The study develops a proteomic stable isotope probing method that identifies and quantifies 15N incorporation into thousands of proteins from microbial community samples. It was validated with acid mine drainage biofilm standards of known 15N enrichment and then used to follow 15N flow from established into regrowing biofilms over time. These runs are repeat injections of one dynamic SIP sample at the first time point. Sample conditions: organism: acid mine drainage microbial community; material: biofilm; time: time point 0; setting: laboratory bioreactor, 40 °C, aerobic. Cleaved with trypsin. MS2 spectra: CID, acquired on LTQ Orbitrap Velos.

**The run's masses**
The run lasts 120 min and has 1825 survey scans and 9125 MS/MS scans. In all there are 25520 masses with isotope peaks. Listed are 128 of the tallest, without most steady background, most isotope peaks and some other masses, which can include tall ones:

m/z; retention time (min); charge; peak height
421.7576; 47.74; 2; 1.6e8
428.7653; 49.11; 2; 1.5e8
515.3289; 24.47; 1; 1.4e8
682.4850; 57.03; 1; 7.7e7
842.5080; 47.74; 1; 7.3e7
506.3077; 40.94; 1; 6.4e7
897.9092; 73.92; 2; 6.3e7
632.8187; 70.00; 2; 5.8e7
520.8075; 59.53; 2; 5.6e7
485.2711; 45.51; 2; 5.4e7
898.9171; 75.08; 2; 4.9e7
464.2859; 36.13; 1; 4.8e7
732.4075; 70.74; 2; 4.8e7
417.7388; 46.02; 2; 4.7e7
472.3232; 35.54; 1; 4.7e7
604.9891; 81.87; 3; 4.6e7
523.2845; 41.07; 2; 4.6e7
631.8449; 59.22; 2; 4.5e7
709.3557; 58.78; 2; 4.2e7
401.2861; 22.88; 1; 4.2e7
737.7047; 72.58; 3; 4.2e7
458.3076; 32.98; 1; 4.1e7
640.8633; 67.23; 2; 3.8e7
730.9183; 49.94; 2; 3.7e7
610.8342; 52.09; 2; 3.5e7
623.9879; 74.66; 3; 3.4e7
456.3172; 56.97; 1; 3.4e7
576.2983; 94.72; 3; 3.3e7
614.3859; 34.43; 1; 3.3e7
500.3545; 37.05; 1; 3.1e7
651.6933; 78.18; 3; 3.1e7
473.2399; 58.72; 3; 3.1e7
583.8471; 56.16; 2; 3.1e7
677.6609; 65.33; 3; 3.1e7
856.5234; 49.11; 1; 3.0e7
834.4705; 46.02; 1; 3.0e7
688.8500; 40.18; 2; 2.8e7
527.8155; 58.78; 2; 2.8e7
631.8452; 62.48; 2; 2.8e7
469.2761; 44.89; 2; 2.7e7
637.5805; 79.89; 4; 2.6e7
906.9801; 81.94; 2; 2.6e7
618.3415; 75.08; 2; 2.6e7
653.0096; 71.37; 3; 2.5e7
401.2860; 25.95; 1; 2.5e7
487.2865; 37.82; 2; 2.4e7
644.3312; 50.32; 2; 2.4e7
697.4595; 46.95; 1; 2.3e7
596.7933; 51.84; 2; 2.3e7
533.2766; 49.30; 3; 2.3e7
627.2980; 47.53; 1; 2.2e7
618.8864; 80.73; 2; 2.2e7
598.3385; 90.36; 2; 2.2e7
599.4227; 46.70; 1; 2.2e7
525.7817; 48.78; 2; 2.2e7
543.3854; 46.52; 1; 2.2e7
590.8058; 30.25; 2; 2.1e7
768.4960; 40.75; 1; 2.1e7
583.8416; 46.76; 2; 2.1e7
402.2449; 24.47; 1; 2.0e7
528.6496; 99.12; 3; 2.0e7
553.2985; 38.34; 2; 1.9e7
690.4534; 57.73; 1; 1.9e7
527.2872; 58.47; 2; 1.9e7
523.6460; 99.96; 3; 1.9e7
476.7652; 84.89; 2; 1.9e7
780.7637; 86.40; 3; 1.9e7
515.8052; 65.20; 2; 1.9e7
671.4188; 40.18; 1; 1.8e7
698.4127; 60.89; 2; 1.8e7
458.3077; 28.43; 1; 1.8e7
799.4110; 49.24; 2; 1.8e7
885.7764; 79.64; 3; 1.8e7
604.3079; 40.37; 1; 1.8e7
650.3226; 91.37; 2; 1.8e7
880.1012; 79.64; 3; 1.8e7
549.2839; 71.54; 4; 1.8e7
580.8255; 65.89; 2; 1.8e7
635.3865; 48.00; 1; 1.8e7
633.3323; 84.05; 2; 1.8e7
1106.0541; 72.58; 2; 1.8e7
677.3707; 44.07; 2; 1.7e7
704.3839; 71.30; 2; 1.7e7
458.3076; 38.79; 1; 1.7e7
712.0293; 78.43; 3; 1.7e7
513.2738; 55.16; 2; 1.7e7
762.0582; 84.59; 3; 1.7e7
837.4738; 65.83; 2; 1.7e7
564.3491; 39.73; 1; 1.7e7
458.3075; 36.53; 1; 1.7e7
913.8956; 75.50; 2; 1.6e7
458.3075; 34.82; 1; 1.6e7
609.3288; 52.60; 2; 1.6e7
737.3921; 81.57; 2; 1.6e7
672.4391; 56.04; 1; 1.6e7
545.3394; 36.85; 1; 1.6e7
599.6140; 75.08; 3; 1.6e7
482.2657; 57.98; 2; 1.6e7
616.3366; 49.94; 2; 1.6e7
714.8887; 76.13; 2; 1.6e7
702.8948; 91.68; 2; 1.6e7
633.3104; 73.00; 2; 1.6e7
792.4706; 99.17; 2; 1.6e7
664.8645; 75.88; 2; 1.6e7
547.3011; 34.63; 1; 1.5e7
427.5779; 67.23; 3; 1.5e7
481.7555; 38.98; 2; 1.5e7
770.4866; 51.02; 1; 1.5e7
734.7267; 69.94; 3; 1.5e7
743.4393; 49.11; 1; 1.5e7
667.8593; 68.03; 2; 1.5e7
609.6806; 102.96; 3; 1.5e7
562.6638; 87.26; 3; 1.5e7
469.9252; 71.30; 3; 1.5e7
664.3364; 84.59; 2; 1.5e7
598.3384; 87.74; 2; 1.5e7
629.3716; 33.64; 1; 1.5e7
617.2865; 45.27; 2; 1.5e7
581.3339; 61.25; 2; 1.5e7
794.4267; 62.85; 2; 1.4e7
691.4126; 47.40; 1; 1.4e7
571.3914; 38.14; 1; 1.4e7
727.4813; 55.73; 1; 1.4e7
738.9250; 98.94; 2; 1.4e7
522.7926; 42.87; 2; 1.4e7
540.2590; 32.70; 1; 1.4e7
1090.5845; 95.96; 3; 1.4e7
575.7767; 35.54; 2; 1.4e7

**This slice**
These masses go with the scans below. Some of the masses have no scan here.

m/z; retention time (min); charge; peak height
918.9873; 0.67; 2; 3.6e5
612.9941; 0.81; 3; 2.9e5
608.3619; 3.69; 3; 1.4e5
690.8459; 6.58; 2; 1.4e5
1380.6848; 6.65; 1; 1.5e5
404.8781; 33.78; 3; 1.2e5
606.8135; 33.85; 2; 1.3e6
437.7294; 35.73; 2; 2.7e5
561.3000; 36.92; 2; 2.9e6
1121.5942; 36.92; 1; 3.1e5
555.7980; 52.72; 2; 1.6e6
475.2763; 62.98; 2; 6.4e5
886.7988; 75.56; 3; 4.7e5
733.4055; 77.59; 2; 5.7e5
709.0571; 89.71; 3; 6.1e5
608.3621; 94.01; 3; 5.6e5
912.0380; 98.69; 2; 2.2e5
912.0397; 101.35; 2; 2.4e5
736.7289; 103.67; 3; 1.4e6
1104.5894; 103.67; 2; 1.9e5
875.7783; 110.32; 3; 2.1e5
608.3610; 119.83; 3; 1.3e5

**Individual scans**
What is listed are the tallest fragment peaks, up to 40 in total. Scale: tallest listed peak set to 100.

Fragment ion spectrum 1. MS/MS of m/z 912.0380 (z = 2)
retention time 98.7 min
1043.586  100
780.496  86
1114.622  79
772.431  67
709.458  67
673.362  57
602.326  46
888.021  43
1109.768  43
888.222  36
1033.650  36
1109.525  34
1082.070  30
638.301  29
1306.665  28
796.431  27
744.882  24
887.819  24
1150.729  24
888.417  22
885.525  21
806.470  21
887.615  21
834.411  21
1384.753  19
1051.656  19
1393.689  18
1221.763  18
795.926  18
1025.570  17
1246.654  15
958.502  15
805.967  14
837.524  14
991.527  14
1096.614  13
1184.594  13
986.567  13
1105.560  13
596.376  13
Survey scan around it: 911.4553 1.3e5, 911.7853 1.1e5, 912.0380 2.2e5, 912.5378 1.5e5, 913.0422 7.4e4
Putative IDs:
1. IVILGGGVAGTIVANQ(deam)LAR: 70%
2. IVILGGGVAGTIVAN(deam)QLAR: 25%
The doubt is over which residue is modified.
What each peak is, assuming the first:
1043.586  100 <y10>
780.496  86 <b9>
1114.622  79 <y11>
772.431  67 <y7>
709.458  67 <b8>
673.362  57 <y6>
602.326  46 <y5>
888.021  43 <n/a>
1109.768  43 <n/a>
888.222  36 <n/a>
1033.650  36 <b12-H2O>
1109.525  34 <n/a>
1082.070  30 <n/a>
638.301  29 <n/a>
1306.665  28 <n/a>
796.431  27 <n/a>
744.882  24 <n/a>
887.819  24 <n/a>
1150.729  24 <b13>
888.417  22 <n/a>
885.525  21 <y8>
806.470  21 <y17++ iso1>
887.615  21 <n/a>
834.411  21 <n/a>
1384.753  19 <y15>
1051.656  19 <b12>
1393.689  18 <n/a>
1221.763  18 <b14>
795.926  18 <n/a>
1025.570  17 <y10-H2O>
1246.654  15 <n/a>
958.502  15 <n/a>
805.967  14 <y17++>
837.524  14 <b10>
991.527  14 <n/a>
1096.614  13 <y11-H2O>
1184.594  13 <n/a>
986.567  13 <y9>
1105.560  13 <n/a>
596.376  13 <n/a>

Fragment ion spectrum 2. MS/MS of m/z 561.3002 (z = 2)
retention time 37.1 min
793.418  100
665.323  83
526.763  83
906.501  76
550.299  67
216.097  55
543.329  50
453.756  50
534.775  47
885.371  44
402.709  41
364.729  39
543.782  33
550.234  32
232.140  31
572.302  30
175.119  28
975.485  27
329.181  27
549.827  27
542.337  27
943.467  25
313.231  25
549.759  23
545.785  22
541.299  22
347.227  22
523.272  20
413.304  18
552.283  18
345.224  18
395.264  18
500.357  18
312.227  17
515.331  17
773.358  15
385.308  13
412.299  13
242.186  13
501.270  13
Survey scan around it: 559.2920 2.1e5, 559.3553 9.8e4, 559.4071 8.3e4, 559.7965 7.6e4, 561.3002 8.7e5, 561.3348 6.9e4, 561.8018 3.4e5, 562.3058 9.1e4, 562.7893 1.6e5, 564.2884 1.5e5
Putative IDs:
1. SQIKDANFAK: 99%
What each peak is:
793.418  100 <y7>
665.323  83 <y6>
526.763  83 <n/a>
906.501  76 <y8>
550.299  67 <y5>
216.097  55 <b2>
543.329  50 <n/a>
453.756  50 <y8++>
534.775  47 <n/a>
885.371  44 <n/a>
402.709  41 <n/a>
364.729  39 <n/a>
543.782  33 <n/a>
550.234  32 <n/a>
232.140  31 <n/a>
572.302  30 <b5>
175.119  28 <n/a>
975.485  27 <b9>
329.181  27 <b3>
549.827  27 <n/a>
542.337  27 <n/a>
943.467  25 <n/a>
313.231  25 <n/a>
549.759  23 <n/a>
545.785  22 <n/a>
541.299  22 <n/a>
347.227  22 <n/a>
523.272  20 <n/a>
413.304  18 <n/a>
552.283  18 <n/a>
345.224  18 <n/a>
395.264  18 <n/a>
500.357  18 <n/a>
312.227  17 <n/a>
515.331  17 <n/a>
773.358  15 <n/a>
385.308  13 <n/a>
412.299  13 <n/a>
242.186  13 <n/a>
501.270  13 <n/a>

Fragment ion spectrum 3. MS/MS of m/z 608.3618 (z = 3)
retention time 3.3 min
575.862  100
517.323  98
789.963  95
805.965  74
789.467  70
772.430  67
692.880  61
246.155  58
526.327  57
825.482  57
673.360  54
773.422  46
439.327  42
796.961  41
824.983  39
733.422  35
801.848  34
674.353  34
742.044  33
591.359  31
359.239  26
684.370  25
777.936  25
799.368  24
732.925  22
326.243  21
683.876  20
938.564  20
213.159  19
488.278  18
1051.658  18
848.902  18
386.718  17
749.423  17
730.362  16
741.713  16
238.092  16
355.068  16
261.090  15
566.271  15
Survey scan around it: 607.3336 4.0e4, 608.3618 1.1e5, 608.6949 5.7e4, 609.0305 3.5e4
Putative IDs:
1. IVILGGGVAGTIVANQ(deam)LAR: 95%
What each peak is:
575.862  100 <n/a>
517.323  98 <n/a>
789.963  95 <n/a>
805.965  74 <y17++>
789.467  70 <n/a>
772.430  67 <y7>
692.880  61 <y15++>
246.155  58 <y2>
526.327  57 <n/a>
825.482  57 <n/a>
673.360  54 <y6>
773.422  46 <n/a>
439.327  42 <b4>
796.961  41 <y17-H2O++>
824.983  39 <n/a>
733.422  35 <n/a>
801.848  34 <n/a>
674.353  34 <n/a>
742.044  33 <n/a>
591.359  31 <n/a>
359.239  26 <y3>
684.370  25 <y15-NH3++>
777.936  25 <n/a>
799.368  24 <n/a>
732.925  22 <n/a>
326.243  21 <b3>
683.876  20 <y15-H2O++>
938.564  20 <b11>
213.159  19 <b2>
488.278  18 <y4>
1051.658  18 <b12>
848.902  18 <n/a>
386.718  17 <y7++>
749.423  17 <y16++>
730.362  16 <n/a>
741.713  16 <n/a>
238.092  16 <n/a>
355.068  16 <n/a>
261.090  15 <n/a>
566.271  15 <n/a>

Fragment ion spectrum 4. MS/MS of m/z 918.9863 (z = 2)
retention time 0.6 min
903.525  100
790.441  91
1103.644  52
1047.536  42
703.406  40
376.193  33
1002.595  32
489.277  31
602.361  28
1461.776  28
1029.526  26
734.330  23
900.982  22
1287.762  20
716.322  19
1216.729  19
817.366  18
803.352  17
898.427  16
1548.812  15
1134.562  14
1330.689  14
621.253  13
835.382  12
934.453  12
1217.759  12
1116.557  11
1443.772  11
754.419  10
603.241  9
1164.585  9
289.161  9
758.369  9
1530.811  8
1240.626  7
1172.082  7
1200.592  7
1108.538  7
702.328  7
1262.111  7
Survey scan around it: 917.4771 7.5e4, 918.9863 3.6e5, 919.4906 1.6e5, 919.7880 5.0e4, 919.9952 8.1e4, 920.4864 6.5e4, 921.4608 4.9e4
Putative IDs:
1. SPDSYALTVLSTLLSGGR: 99%
What each peak is:
903.525  100 <y9>
790.441  91 <y8>
1103.644  52 <y11>
1047.536  42 <b10>
703.406  40 <y7>
376.193  33 <y4>
1002.595  32 <y10>
489.277  31 <y5>
602.361  28 <y6>
1461.776  28 <b14>
1029.526  26 <b10-H2O>
734.330  23 <b7>
900.982  22 <n/a>
1287.762  20 <y13>
716.322  19 <b7-H2O>
1216.729  19 <y12>
817.366  18 <b8-H2O>
803.352  17 <n/a>
898.427  16 <n/a>
1548.812  15 <b15>
1134.562  14 <b11>
1330.689  14 <b13-H2O>
621.253  13 <b6>
835.382  12 <b8>
934.453  12 <b9>
1217.759  12 <n/a>
1116.557  11 <b11-H2O>
1443.772  11 <b14-H2O>
754.419  10 <n/a>
603.241  9 <b6-H2O>
1164.585  9 <n/a>
289.161  9 <y3>
758.369  9 <n/a>
1530.811  8 <b15-H2O>
1240.626  7 <n/a>
1172.082  7 <n/a>
1200.592  7 <n/a>
1108.538  7 <n/a>
702.328  7 <n/a>
1262.111  7 <n/a>

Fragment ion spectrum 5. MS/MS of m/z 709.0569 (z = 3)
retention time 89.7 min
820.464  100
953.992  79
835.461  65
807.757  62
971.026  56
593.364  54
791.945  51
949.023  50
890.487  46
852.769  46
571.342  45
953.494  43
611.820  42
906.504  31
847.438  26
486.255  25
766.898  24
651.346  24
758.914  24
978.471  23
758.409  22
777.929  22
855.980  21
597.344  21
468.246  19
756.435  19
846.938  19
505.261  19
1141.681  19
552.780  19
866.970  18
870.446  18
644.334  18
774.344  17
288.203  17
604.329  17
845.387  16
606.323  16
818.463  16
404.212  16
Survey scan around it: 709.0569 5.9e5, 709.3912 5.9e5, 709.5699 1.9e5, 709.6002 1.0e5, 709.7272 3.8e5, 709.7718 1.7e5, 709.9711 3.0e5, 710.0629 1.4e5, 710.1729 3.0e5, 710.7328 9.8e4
Putative IDs:
1. IAETAGAVAVMALEKVPADIR: 90%
What each peak is:
820.464  100 <y16++>
953.992  79 <n/a>
835.461  65 <n/a>
807.757  62 <n/a>
971.026  56 <y19++>
593.364  54 <n/a>
791.945  51 <y15++>
949.023  50 <n/a>
890.487  46 <n/a>
852.769  46 <n/a>
571.342  45 <n/a>
953.494  43 <n/a>
611.820  42 <n/a>
906.504  31 <y18++>
847.438  26 <n/a>
486.255  25 <b5>
766.898  24 <n/a>
651.346  24 <n/a>
758.914  24 <n/a>
978.471  23 <n/a>
758.409  22 <n/a>
777.929  22 <b16++>
855.980  21 <y17++>
597.344  21 <n/a>
468.246  19 <b5-H2O>
756.435  19 <y14++>
846.938  19 <n/a>
505.261  19 <n/a>
1141.681  19 <n/a>
552.780  19 <n/a>
866.970  18 <n/a>
870.446  18 <n/a>
644.334  18 <n/a>
774.344  17 <n/a>
288.203  17 <y2>
604.329  17 <n/a>
845.387  16 <n/a>
606.323  16 <n/a>
818.463  16 <n/a>
404.212  16 <n/a>

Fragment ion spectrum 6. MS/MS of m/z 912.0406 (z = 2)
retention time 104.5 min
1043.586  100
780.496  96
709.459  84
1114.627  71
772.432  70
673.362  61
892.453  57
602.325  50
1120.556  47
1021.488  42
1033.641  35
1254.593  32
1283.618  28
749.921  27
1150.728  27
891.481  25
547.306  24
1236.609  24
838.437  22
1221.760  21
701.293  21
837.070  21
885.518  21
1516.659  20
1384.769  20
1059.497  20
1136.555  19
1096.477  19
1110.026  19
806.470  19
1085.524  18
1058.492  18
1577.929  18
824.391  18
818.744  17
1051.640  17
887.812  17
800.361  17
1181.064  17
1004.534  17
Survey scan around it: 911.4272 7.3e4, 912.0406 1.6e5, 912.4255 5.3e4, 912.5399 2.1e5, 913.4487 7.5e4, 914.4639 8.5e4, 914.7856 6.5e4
The same neutral mass as scan 3, in a different charge state, but 101 min later. The peaks in common include that scan's b12, y6 and y7.
Putative IDs:
1. IVILGGGVAGTIVANQ(deam)LAR: 65%
2. IVILGGGVAGTIVAN(deam)QLAR: 20%
3. anything else: 15%
The doubt is over which residue is modified.
What each peak is, assuming the first:
1043.586  100 <y10>
780.496  96 <b9>
709.459  84 <b8>
1114.627  71 <y11>
772.432  70 <y7>
673.362  61 <y6>
892.453  57 <n/a>
602.325  50 <y5>
1120.556  47 <n/a>
1021.488  42 <n/a>
1033.641  35 <b12-H2O>
1254.593  32 <n/a>
1283.618  28 <n/a>
749.921  27 <n/a>
1150.728  27 <b13>
891.481  25 <n/a>
547.306  24 <n/a>
1236.609  24 <n/a>
838.437  22 <n/a>
1221.760  21 <b14>
701.293  21 <n/a>
837.070  21 <n/a>
885.518  21 <y8>
1516.659  20 <n/a>
1384.769  20 <y15>
1059.497  20 <n/a>
1136.555  19 <n/a>
1096.477  19 <n/a>
1110.026  19 <n/a>
806.470  19 <n/a>
1085.524  18 <n/a>
1058.492  18 <n/a>
1577.929  18 <b17>
824.391  18 <n/a>
818.744  17 <n/a>
1051.640  17 <b12>
887.812  17 <n/a>
800.361  17 <n/a>
1181.064  17 <n/a>
1004.534  17 <n/a>

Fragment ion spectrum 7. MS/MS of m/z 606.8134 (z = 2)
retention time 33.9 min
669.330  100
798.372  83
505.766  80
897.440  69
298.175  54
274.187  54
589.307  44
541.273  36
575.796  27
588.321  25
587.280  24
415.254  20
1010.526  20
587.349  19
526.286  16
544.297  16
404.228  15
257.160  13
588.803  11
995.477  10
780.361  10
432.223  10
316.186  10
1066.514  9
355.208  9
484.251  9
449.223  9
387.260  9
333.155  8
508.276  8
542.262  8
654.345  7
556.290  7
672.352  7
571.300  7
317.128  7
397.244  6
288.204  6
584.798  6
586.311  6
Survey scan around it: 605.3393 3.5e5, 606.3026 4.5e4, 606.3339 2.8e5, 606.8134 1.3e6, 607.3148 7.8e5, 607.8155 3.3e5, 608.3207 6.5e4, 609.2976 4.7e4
Putative IDs:
1. TTIVEGAGEHAK: 99%
What each peak is:
669.330  100 <y7>
798.372  83 <y8>
505.766  80 <y10++>
897.440  69 <y9>
298.175  54 <b3-H2O>
274.187  54 <n/a>
589.307  44 <n/a>
541.273  36 <y5>
575.796  27 <n/a>
588.321  25 <n/a>
587.280  24 <n/a>
415.254  20 <b4>
1010.526  20 <y10>
587.349  19 <n/a>
526.286  16 <b5-H2O>
544.297  16 <b5>
404.228  15 <n/a>
257.160  13 <n/a>
588.803  11 <n/a>
995.477  10 <b10>
780.361  10 <y8-H2O>
432.223  10 <n/a>
316.186  10 <b3>
1066.514  9 <b11>
355.208  9 <y3>
484.251  9 <y4>
449.223  9 <y9++>
387.260  9 <a4>
333.155  8 <n/a>
508.276  8 <n/a>
542.262  8 <n/a>
654.345  7 <b7-H2O>
556.290  7 <y11++>
672.352  7 <b7>
571.300  7 <n/a>
317.128  7 <n/a>
397.244  6 <b4-H2O>
288.204  6 <n/a>
584.798  6 <n/a>
586.311  6 <n/a>

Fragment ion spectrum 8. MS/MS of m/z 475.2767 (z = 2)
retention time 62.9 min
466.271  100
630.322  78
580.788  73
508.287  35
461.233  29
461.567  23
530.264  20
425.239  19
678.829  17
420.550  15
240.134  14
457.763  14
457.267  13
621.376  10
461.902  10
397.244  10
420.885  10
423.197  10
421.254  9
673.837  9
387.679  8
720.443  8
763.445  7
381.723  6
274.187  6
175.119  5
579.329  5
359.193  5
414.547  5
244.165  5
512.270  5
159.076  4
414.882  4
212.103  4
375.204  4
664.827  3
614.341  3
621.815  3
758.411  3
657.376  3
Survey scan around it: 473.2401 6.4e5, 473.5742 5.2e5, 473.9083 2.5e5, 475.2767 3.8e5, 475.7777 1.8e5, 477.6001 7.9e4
Putative IDs:
1. QTVISFVR: 50%
2. QTVLSFVR: 50%
Leucine and isoleucine cannot be told apart here.
What each peak is, assuming the first:
466.271  100 <prec-H2O++>
630.322  78 <n/a>
580.788  73 <n/a>
508.287  35 <y4>
461.233  29 <n/a>
461.567  23 <n/a>
530.264  20 <n/a>
425.239  19 <b4-NH3>
678.829  17 <n/a>
420.550  15 <n/a>
240.134  14 <n/a>
457.763  14 <n/a>
457.267  13 <n/a>
621.376  10 <y5>
461.902  10 <n/a>
397.244  10 <n/a>
420.885  10 <n/a>
423.197  10 <n/a>
421.254  9 <y3>
673.837  9 <n/a>
387.679  8 <n/a>
720.443  8 <y6>
763.445  7 <n/a>
381.723  6 <n/a>
274.187  6 <y2>
175.119  5 <y1>
579.329  5 <n/a>
359.193  5 <n/a>
414.547  5 <n/a>
244.165  5 <n/a>
512.270  5 <b5-NH3>
159.076  4 <n/a>
414.882  4 <n/a>
212.103  4 <b2-H2O>
375.204  4 <n/a>
664.827  3 <n/a>
614.341  3 <n/a>
621.815  3 <n/a>
758.411  3 <b7-NH3>
657.376  3 <n/a>

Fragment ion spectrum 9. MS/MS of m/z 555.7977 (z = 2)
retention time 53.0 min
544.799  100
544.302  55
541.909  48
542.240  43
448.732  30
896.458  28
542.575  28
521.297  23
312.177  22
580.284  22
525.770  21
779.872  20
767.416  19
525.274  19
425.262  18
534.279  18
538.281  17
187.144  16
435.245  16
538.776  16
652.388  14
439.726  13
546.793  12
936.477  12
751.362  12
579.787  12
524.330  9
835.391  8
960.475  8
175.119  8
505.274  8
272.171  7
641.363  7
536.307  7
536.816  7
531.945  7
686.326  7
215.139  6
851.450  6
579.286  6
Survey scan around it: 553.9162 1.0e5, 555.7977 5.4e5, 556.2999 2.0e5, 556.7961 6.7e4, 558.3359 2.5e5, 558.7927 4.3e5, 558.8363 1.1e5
Putative IDs:
1. TLEDQVLHR: 99%
What each peak is:
544.799  100 <n/a>
544.302  55 <n/a>
541.909  48 <n/a>
542.240  43 <n/a>
448.732  30 <y7++>
896.458  28 <y7>
542.575  28 <n/a>
521.297  23 <n/a>
312.177  22 <y2>
580.284  22 <n/a>
525.770  21 <n/a>
779.872  20 <n/a>
767.416  19 <y6>
525.274  19 <n/a>
425.262  18 <y3>
534.279  18 <n/a>
538.281  17 <n/a>
187.144  16 <a2>
435.245  16 <n/a>
538.776  16 <n/a>
652.388  14 <y5>
439.726  13 <y7-H2O++>
546.793  12 <prec-H2O++>
936.477  12 <b8>
751.362  12 <n/a>
579.787  12 <n/a>
524.330  9 <y4>
835.391  8 <n/a>
960.475  8 <n/a>
175.119  8 <y1>
505.274  8 <y8++>
272.171  7 <n/a>
641.363  7 <n/a>
536.307  7 <n/a>
536.816  7 <n/a>
531.945  7 <n/a>
686.326  7 <n/a>
215.139  6 <b2>
851.450  6 <n/a>
579.286  6 <n/a>

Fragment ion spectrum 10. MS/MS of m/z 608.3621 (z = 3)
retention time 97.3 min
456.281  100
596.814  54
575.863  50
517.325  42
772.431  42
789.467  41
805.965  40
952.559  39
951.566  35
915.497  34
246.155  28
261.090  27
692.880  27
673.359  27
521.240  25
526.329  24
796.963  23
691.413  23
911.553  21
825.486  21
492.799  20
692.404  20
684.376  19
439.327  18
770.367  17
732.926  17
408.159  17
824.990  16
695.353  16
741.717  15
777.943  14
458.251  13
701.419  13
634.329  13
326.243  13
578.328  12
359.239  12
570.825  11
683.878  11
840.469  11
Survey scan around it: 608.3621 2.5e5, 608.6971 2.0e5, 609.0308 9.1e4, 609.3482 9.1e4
Same precursor as scan 3, but 94 min later. Shared peaks include scan 3's b3, b4, y2, y3, y6, y7, y15++ and y17++.
Putative IDs:
1. IVILGGGVAGTIVANQ(deam)LAR: 65%
2. IVILGGGVAGTIVAN(deam)QLAR: 25%
The doubt is over which residue is modified.
What each peak is, assuming the first:
456.281  100 <n/a>
596.814  54 <n/a>
575.863  50 <n/a>
517.325  42 <n/a>
772.431  42 <y7>
789.467  41 <n/a>
805.965  40 <y17++>
952.559  39 <n/a>
951.566  35 <n/a>
915.497  34 <n/a>
246.155  28 <y2>
261.090  27 <n/a>
692.880  27 <y15++>
673.359  27 <y6>
521.240  25 <n/a>
526.329  24 <n/a>
796.963  23 <y17-H2O++>
691.413  23 <n/a>
911.553  21 <n/a>
825.486  21 <n/a>
492.799  20 <n/a>
692.404  20 <n/a>
684.376  19 <n/a>
439.327  18 <b4>
770.367  17 <n/a>
732.926  17 <n/a>
408.159  17 <n/a>
824.990  16 <n/a>
695.353  16 <n/a>
741.717  15 <n/a>
777.943  14 <n/a>
458.251  13 <n/a>
701.419  13 <n/a>
634.329  13 <n/a>
326.243  13 <b3>
578.328  12 <n/a>
359.239  12 <y3>
570.825  11 <n/a>
683.878  11 <y15-H2O++>
840.469  11 <n/a>

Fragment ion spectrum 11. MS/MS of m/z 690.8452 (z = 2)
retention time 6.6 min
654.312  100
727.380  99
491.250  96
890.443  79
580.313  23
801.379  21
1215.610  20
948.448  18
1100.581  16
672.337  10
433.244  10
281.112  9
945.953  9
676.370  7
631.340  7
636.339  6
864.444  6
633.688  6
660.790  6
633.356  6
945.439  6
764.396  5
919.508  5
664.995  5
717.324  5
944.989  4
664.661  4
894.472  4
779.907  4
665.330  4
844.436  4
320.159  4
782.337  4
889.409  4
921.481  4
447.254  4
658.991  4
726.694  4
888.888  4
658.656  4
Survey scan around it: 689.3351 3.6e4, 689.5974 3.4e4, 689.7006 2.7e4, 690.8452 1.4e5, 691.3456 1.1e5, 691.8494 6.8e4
Putative IDs:
1. YGVLFFYPLDF: 99%
What each peak is:
654.312  100 <y5>
727.380  99 <b6>
491.250  96 <y4>
890.443  79 <b7>
580.313  23 <b5>
801.379  21 <y6>
1215.610  20 <b10>
948.448  18 <y7>
1100.581  16 <b9>
672.337  10 <n/a>
433.244  10 <b4>
281.112  9 <y2>
945.953  9 <n/a>
676.370  7 <n/a>
631.340  7 <n/a>
636.339  6 <n/a>
864.444  6 <n/a>
633.688  6 <n/a>
660.790  6 <n/a>
633.356  6 <n/a>
945.439  6 <n/a>
764.396  5 <n/a>
919.508  5 <n/a>
664.995  5 <n/a>
717.324  5 <n/a>
944.989  4 <n/a>
664.661  4 <n/a>
894.472  4 <n/a>
779.907  4 <n/a>
665.330  4 <n/a>
844.436  4 <n/a>
320.159  4 <b3>
782.337  4 <n/a>
889.409  4 <n/a>
921.481  4 <n/a>
447.254  4 <n/a>
658.991  4 <n/a>
726.694  4 <n/a>
888.888  4 <n/a>
658.656  4 <n/a>

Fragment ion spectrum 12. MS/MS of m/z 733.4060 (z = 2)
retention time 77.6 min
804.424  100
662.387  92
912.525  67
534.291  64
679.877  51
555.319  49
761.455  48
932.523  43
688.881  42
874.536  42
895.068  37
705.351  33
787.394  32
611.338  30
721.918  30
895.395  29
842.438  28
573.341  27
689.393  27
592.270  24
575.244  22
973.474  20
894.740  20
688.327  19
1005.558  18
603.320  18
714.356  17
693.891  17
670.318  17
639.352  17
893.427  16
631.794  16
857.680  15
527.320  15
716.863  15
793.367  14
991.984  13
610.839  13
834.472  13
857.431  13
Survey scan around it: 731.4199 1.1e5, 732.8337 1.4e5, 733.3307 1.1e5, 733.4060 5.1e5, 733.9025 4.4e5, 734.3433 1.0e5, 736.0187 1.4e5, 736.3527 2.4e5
Putative IDs:
1. AGVSNYIVKPFTVA: 90%
What each peak is:
804.424  100 <b8>
662.387  92 <y6>
912.525  67 <n/a>
534.291  64 <y5>
679.877  51 <b13-H2O++>
555.319  49 <n/a>
761.455  48 <y7>
932.523  43 <b9>
688.881  42 <b13++>
874.536  42 <y8>
895.068  37 <n/a>
705.351  33 <b7>
787.394  32 <b8-NH3>
611.338  30 <n/a>
721.918  30 <n/a>
895.395  29 <n/a>
842.438  28 <n/a>
573.341  27 <n/a>
689.393  27 <n/a>
592.270  24 <b6>
575.244  22 <b6-NH3>
973.474  20 <n/a>
894.740  20 <n/a>
688.327  19 <b7-NH3>
1005.558  18 <n/a>
603.320  18 <n/a>
714.356  17 <n/a>
693.891  17 <n/a>
670.318  17 <n/a>
639.352  17 <b12++>
893.427  16 <n/a>
631.794  16 <n/a>
857.680  15 <n/a>
527.320  15 <n/a>
716.863  15 <n/a>
793.367  14 <n/a>
991.984  13 <n/a>
610.839  13 <y11-H2O++>
834.472  13 <n/a>
857.431  13 <n/a>

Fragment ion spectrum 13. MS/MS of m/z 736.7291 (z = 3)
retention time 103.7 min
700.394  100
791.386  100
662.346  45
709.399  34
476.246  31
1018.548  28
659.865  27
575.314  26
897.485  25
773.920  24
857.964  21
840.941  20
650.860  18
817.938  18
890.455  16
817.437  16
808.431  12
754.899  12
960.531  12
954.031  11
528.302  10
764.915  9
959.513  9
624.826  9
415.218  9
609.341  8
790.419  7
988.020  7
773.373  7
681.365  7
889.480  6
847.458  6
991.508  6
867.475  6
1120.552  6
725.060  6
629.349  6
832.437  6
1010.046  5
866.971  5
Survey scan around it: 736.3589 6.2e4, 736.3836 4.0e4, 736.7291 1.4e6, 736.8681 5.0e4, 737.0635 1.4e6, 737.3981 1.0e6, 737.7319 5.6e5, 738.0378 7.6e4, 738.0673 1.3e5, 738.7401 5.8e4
Putative IDs:
1. TAEIITAFLKETVESVNAGSK: 99%
What each peak is:
700.394  100 <n/a>
791.386  100 <y8>
662.346  45 <y7>
709.399  34 <b13++>
476.246  31 <y5>
1018.548  28 <y19++>
659.865  27 <b12++>
575.314  26 <y6>
897.485  25 <y17++>
773.920  24 <b14++>
857.964  21 <b16-H2O++>
840.941  20 <y16++>
650.860  18 <b12-H2O++>
817.938  18 <b15++ iso1>
890.455  16 <y9>
817.437  16 <b15++>
808.431  12 <b15-H2O++>
754.899  12 <y14++>
960.531  12 <b9>
954.031  11 <y18++>
528.302  10 <b5>
764.915  9 <b14-H2O++>
959.513  9 <b18++>
624.826  9 <y12++>
415.218  9 <b4>
609.341  8 <b11++>
790.419  7 <y15++>
988.020  7 <b19++>
773.373  7 <y8-H2O>
681.365  7 <y13++>
889.480  6 <n/a>
847.458  6 <b8>
991.508  6 <y10>
867.475  6 <b16++ iso1>
1120.552  6 <y11>
725.060  6 <n/a>
629.349  6 <b6>
832.437  6 <y16-NH3++>
1010.046  5 <n/a>
866.971  5 <b16++>

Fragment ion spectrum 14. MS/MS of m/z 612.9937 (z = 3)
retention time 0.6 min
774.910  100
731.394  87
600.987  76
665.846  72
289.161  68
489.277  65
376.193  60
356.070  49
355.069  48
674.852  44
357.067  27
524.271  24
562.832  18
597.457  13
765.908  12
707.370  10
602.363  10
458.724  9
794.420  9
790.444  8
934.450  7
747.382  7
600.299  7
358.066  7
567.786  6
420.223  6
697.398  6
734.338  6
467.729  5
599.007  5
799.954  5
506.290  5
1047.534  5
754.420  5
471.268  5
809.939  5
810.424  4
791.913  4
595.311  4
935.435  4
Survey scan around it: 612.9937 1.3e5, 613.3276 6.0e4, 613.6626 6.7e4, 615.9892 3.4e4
The same neutral mass as scan 4, in a different charge state and at about the same time. The peaks in common include that scan's b7, b9, b10, y3, y4, y5, y6 and y8.
Putative IDs:
1. SPDSYALTVLSTLLSGGR: 90%
What each peak is:
774.910  100 <n/a>
731.394  87 <n/a>
600.987  76 <n/a>
665.846  72 <n/a>
289.161  68 <y3>
489.277  65 <y5>
376.193  60 <y4>
356.070  49 <n/a>
355.069  48 <n/a>
674.852  44 <n/a>
357.067  27 <n/a>
524.271  24 <n/a>
562.832  18 <n/a>
597.457  13 <n/a>
765.908  12 <n/a>
707.370  10 <n/a>
602.363  10 <y6>
458.724  9 <n/a>
794.420  9 <n/a>
790.444  8 <y8>
934.450  7 <b9>
747.382  7 <n/a>
600.299  7 <n/a>
358.066  7 <n/a>
567.786  6 <n/a>
420.223  6 <n/a>
697.398  6 <n/a>
734.338  6 <b7>
467.729  5 <n/a>
599.007  5 <n/a>
799.954  5 <n/a>
506.290  5 <n/a>
1047.534  5 <b10>
754.420  5 <n/a>
471.268  5 <y5-H2O>
809.939  5 <n/a>
810.424  4 <n/a>
791.913  4 <n/a>
595.311  4 <n/a>
935.435  4 <n/a>

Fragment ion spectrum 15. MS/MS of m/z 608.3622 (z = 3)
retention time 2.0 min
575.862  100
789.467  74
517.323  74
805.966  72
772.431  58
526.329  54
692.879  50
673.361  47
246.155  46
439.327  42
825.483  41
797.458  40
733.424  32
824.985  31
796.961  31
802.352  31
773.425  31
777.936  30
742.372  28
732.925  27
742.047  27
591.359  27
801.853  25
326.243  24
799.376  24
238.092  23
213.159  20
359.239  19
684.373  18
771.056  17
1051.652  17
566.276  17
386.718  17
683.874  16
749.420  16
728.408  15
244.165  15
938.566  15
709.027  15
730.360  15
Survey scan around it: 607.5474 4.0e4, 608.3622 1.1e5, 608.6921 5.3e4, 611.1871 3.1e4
Same precursor as scan 3. Shared peaks include scan 3's y2, y3, y6, y7, y7++, y15++, y16++ and y17++.
Putative IDs:
1. IVILGGGVAGTIVANQ(deam)LAR: 65%
2. IVILGGGVAGTIVAN(deam)QLAR: 25%
The doubt is over which residue is modified.
What each peak is, assuming the first:
575.862  100 <n/a>
789.467  74 <n/a>
517.323  74 <n/a>
805.966  72 <y17++>
772.431  58 <y7>
526.329  54 <n/a>
692.879  50 <y15++>
673.361  47 <y6>
246.155  46 <y2>
439.327  42 <b4>
825.483  41 <n/a>
797.458  40 <y17-H2O++ iso1>
733.424  32 <n/a>
824.985  31 <n/a>
796.961  31 <y17-H2O++>
802.352  31 <n/a>
773.425  31 <n/a>
777.936  30 <n/a>
742.372  28 <n/a>
732.925  27 <n/a>
742.047  27 <n/a>
591.359  27 <n/a>
801.853  25 <n/a>
326.243  24 <b3>
799.376  24 <n/a>
238.092  23 <n/a>
213.159  20 <b2>
359.239  19 <y3>
684.373  18 <y15-H2O++ iso1>
771.056  17 <n/a>
1051.652  17 <b12>
566.276  17 <n/a>
386.718  17 <y7++>
683.874  16 <y15-H2O++>
749.420  16 <y16++>
728.408  15 <n/a>
244.165  15 <n/a>
938.566  15 <b11>
709.027  15 <n/a>
730.360  15 <n/a>

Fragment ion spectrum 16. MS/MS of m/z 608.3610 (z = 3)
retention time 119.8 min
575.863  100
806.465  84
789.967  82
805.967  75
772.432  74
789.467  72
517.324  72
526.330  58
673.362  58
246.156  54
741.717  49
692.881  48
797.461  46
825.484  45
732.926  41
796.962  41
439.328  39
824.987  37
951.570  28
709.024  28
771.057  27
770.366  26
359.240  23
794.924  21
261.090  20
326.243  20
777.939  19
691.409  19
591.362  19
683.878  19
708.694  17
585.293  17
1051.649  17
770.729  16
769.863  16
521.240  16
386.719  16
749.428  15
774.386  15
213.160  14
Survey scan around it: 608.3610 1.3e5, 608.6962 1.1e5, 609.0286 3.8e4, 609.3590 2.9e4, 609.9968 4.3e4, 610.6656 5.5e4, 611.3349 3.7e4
The same precursor as scan 3, but 117 min later. The peaks in common include scan 3's y2, y3, y6, y7, y7++, y15++, y16++ and y17++.
Putative IDs:
1. IVILGGGVAGTIVANQ(deam)LAR: 70%
2. IVILGGGVAGTIVAN(deam)QLAR: 15%
The doubt is over which residue is modified.
What each peak is, assuming the first:
575.863  100 <n/a>
806.465  84 <y17++ iso1>
789.967  82 <n/a>
805.967  75 <y17++>
772.432  74 <y7>
789.467  72 <n/a>
517.324  72 <n/a>
526.330  58 <n/a>
673.362  58 <y6>
246.156  54 <y2>
741.717  49 <n/a>
692.881  48 <y15++>
797.461  46 <y17-H2O++ iso1>
825.484  45 <n/a>
732.926  41 <n/a>
796.962  41 <y17-H2O++>
439.328  39 <b4>
824.987  37 <n/a>
951.570  28 <n/a>
709.024  28 <n/a>
771.057  27 <n/a>
770.366  26 <n/a>
359.240  23 <y3>
794.924  21 <n/a>
261.090  20 <n/a>
326.243  20 <b3>
777.939  19 <n/a>
691.409  19 <n/a>
591.362  19 <n/a>
683.878  19 <y15-H2O++>
708.694  17 <n/a>
585.293  17 <y5-NH3>
1051.649  17 <b12>
770.729  16 <n/a>
769.863  16 <n/a>
521.240  16 <n/a>
386.719  16 <y7++>
749.428  15 <y16++>
774.386  15 <n/a>
213.160  14 <b2>

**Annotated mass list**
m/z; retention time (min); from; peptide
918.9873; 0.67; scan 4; SPDSYALTVLSTLLSGGR
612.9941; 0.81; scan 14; SPDSYALTVLSTLLSGGR
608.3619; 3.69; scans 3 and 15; IVILGGGVAGTIVANQ(deam)LAR
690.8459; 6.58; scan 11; YGVLFFYPLDF
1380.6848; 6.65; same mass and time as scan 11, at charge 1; YGVLFFYPLDF
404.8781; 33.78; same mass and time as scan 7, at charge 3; TTIVEGAGEHAK
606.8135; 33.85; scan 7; TTIVEGAGEHAK
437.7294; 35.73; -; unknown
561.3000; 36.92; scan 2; SQIKDANFAK
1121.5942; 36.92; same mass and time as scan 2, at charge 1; SQIKDANFAK
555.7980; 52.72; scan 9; TLEDQVLHR
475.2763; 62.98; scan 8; QTVISFVR (I or L uncertain)
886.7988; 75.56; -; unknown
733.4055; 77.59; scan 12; AGVSNYIVKPFTVA
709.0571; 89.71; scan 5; IAETAGAVAVMALEKVPADIR
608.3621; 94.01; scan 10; IVILGGGVAGTIVANQ(deam)LAR (site uncertain)
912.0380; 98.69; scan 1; IVILGGGVAGTIVANQ(deam)LAR (site uncertain)
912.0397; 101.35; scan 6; IVILGGGVAGTIVANQ(deam)LAR (site uncertain)
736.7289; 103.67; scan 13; TAEIITAFLKETVESVNAGSK
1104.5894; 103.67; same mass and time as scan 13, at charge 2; TAEIITAFLKETVESVNAGSK
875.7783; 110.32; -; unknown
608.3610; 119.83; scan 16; IVILGGGVAGTIVANQ(deam)LAR (site uncertain)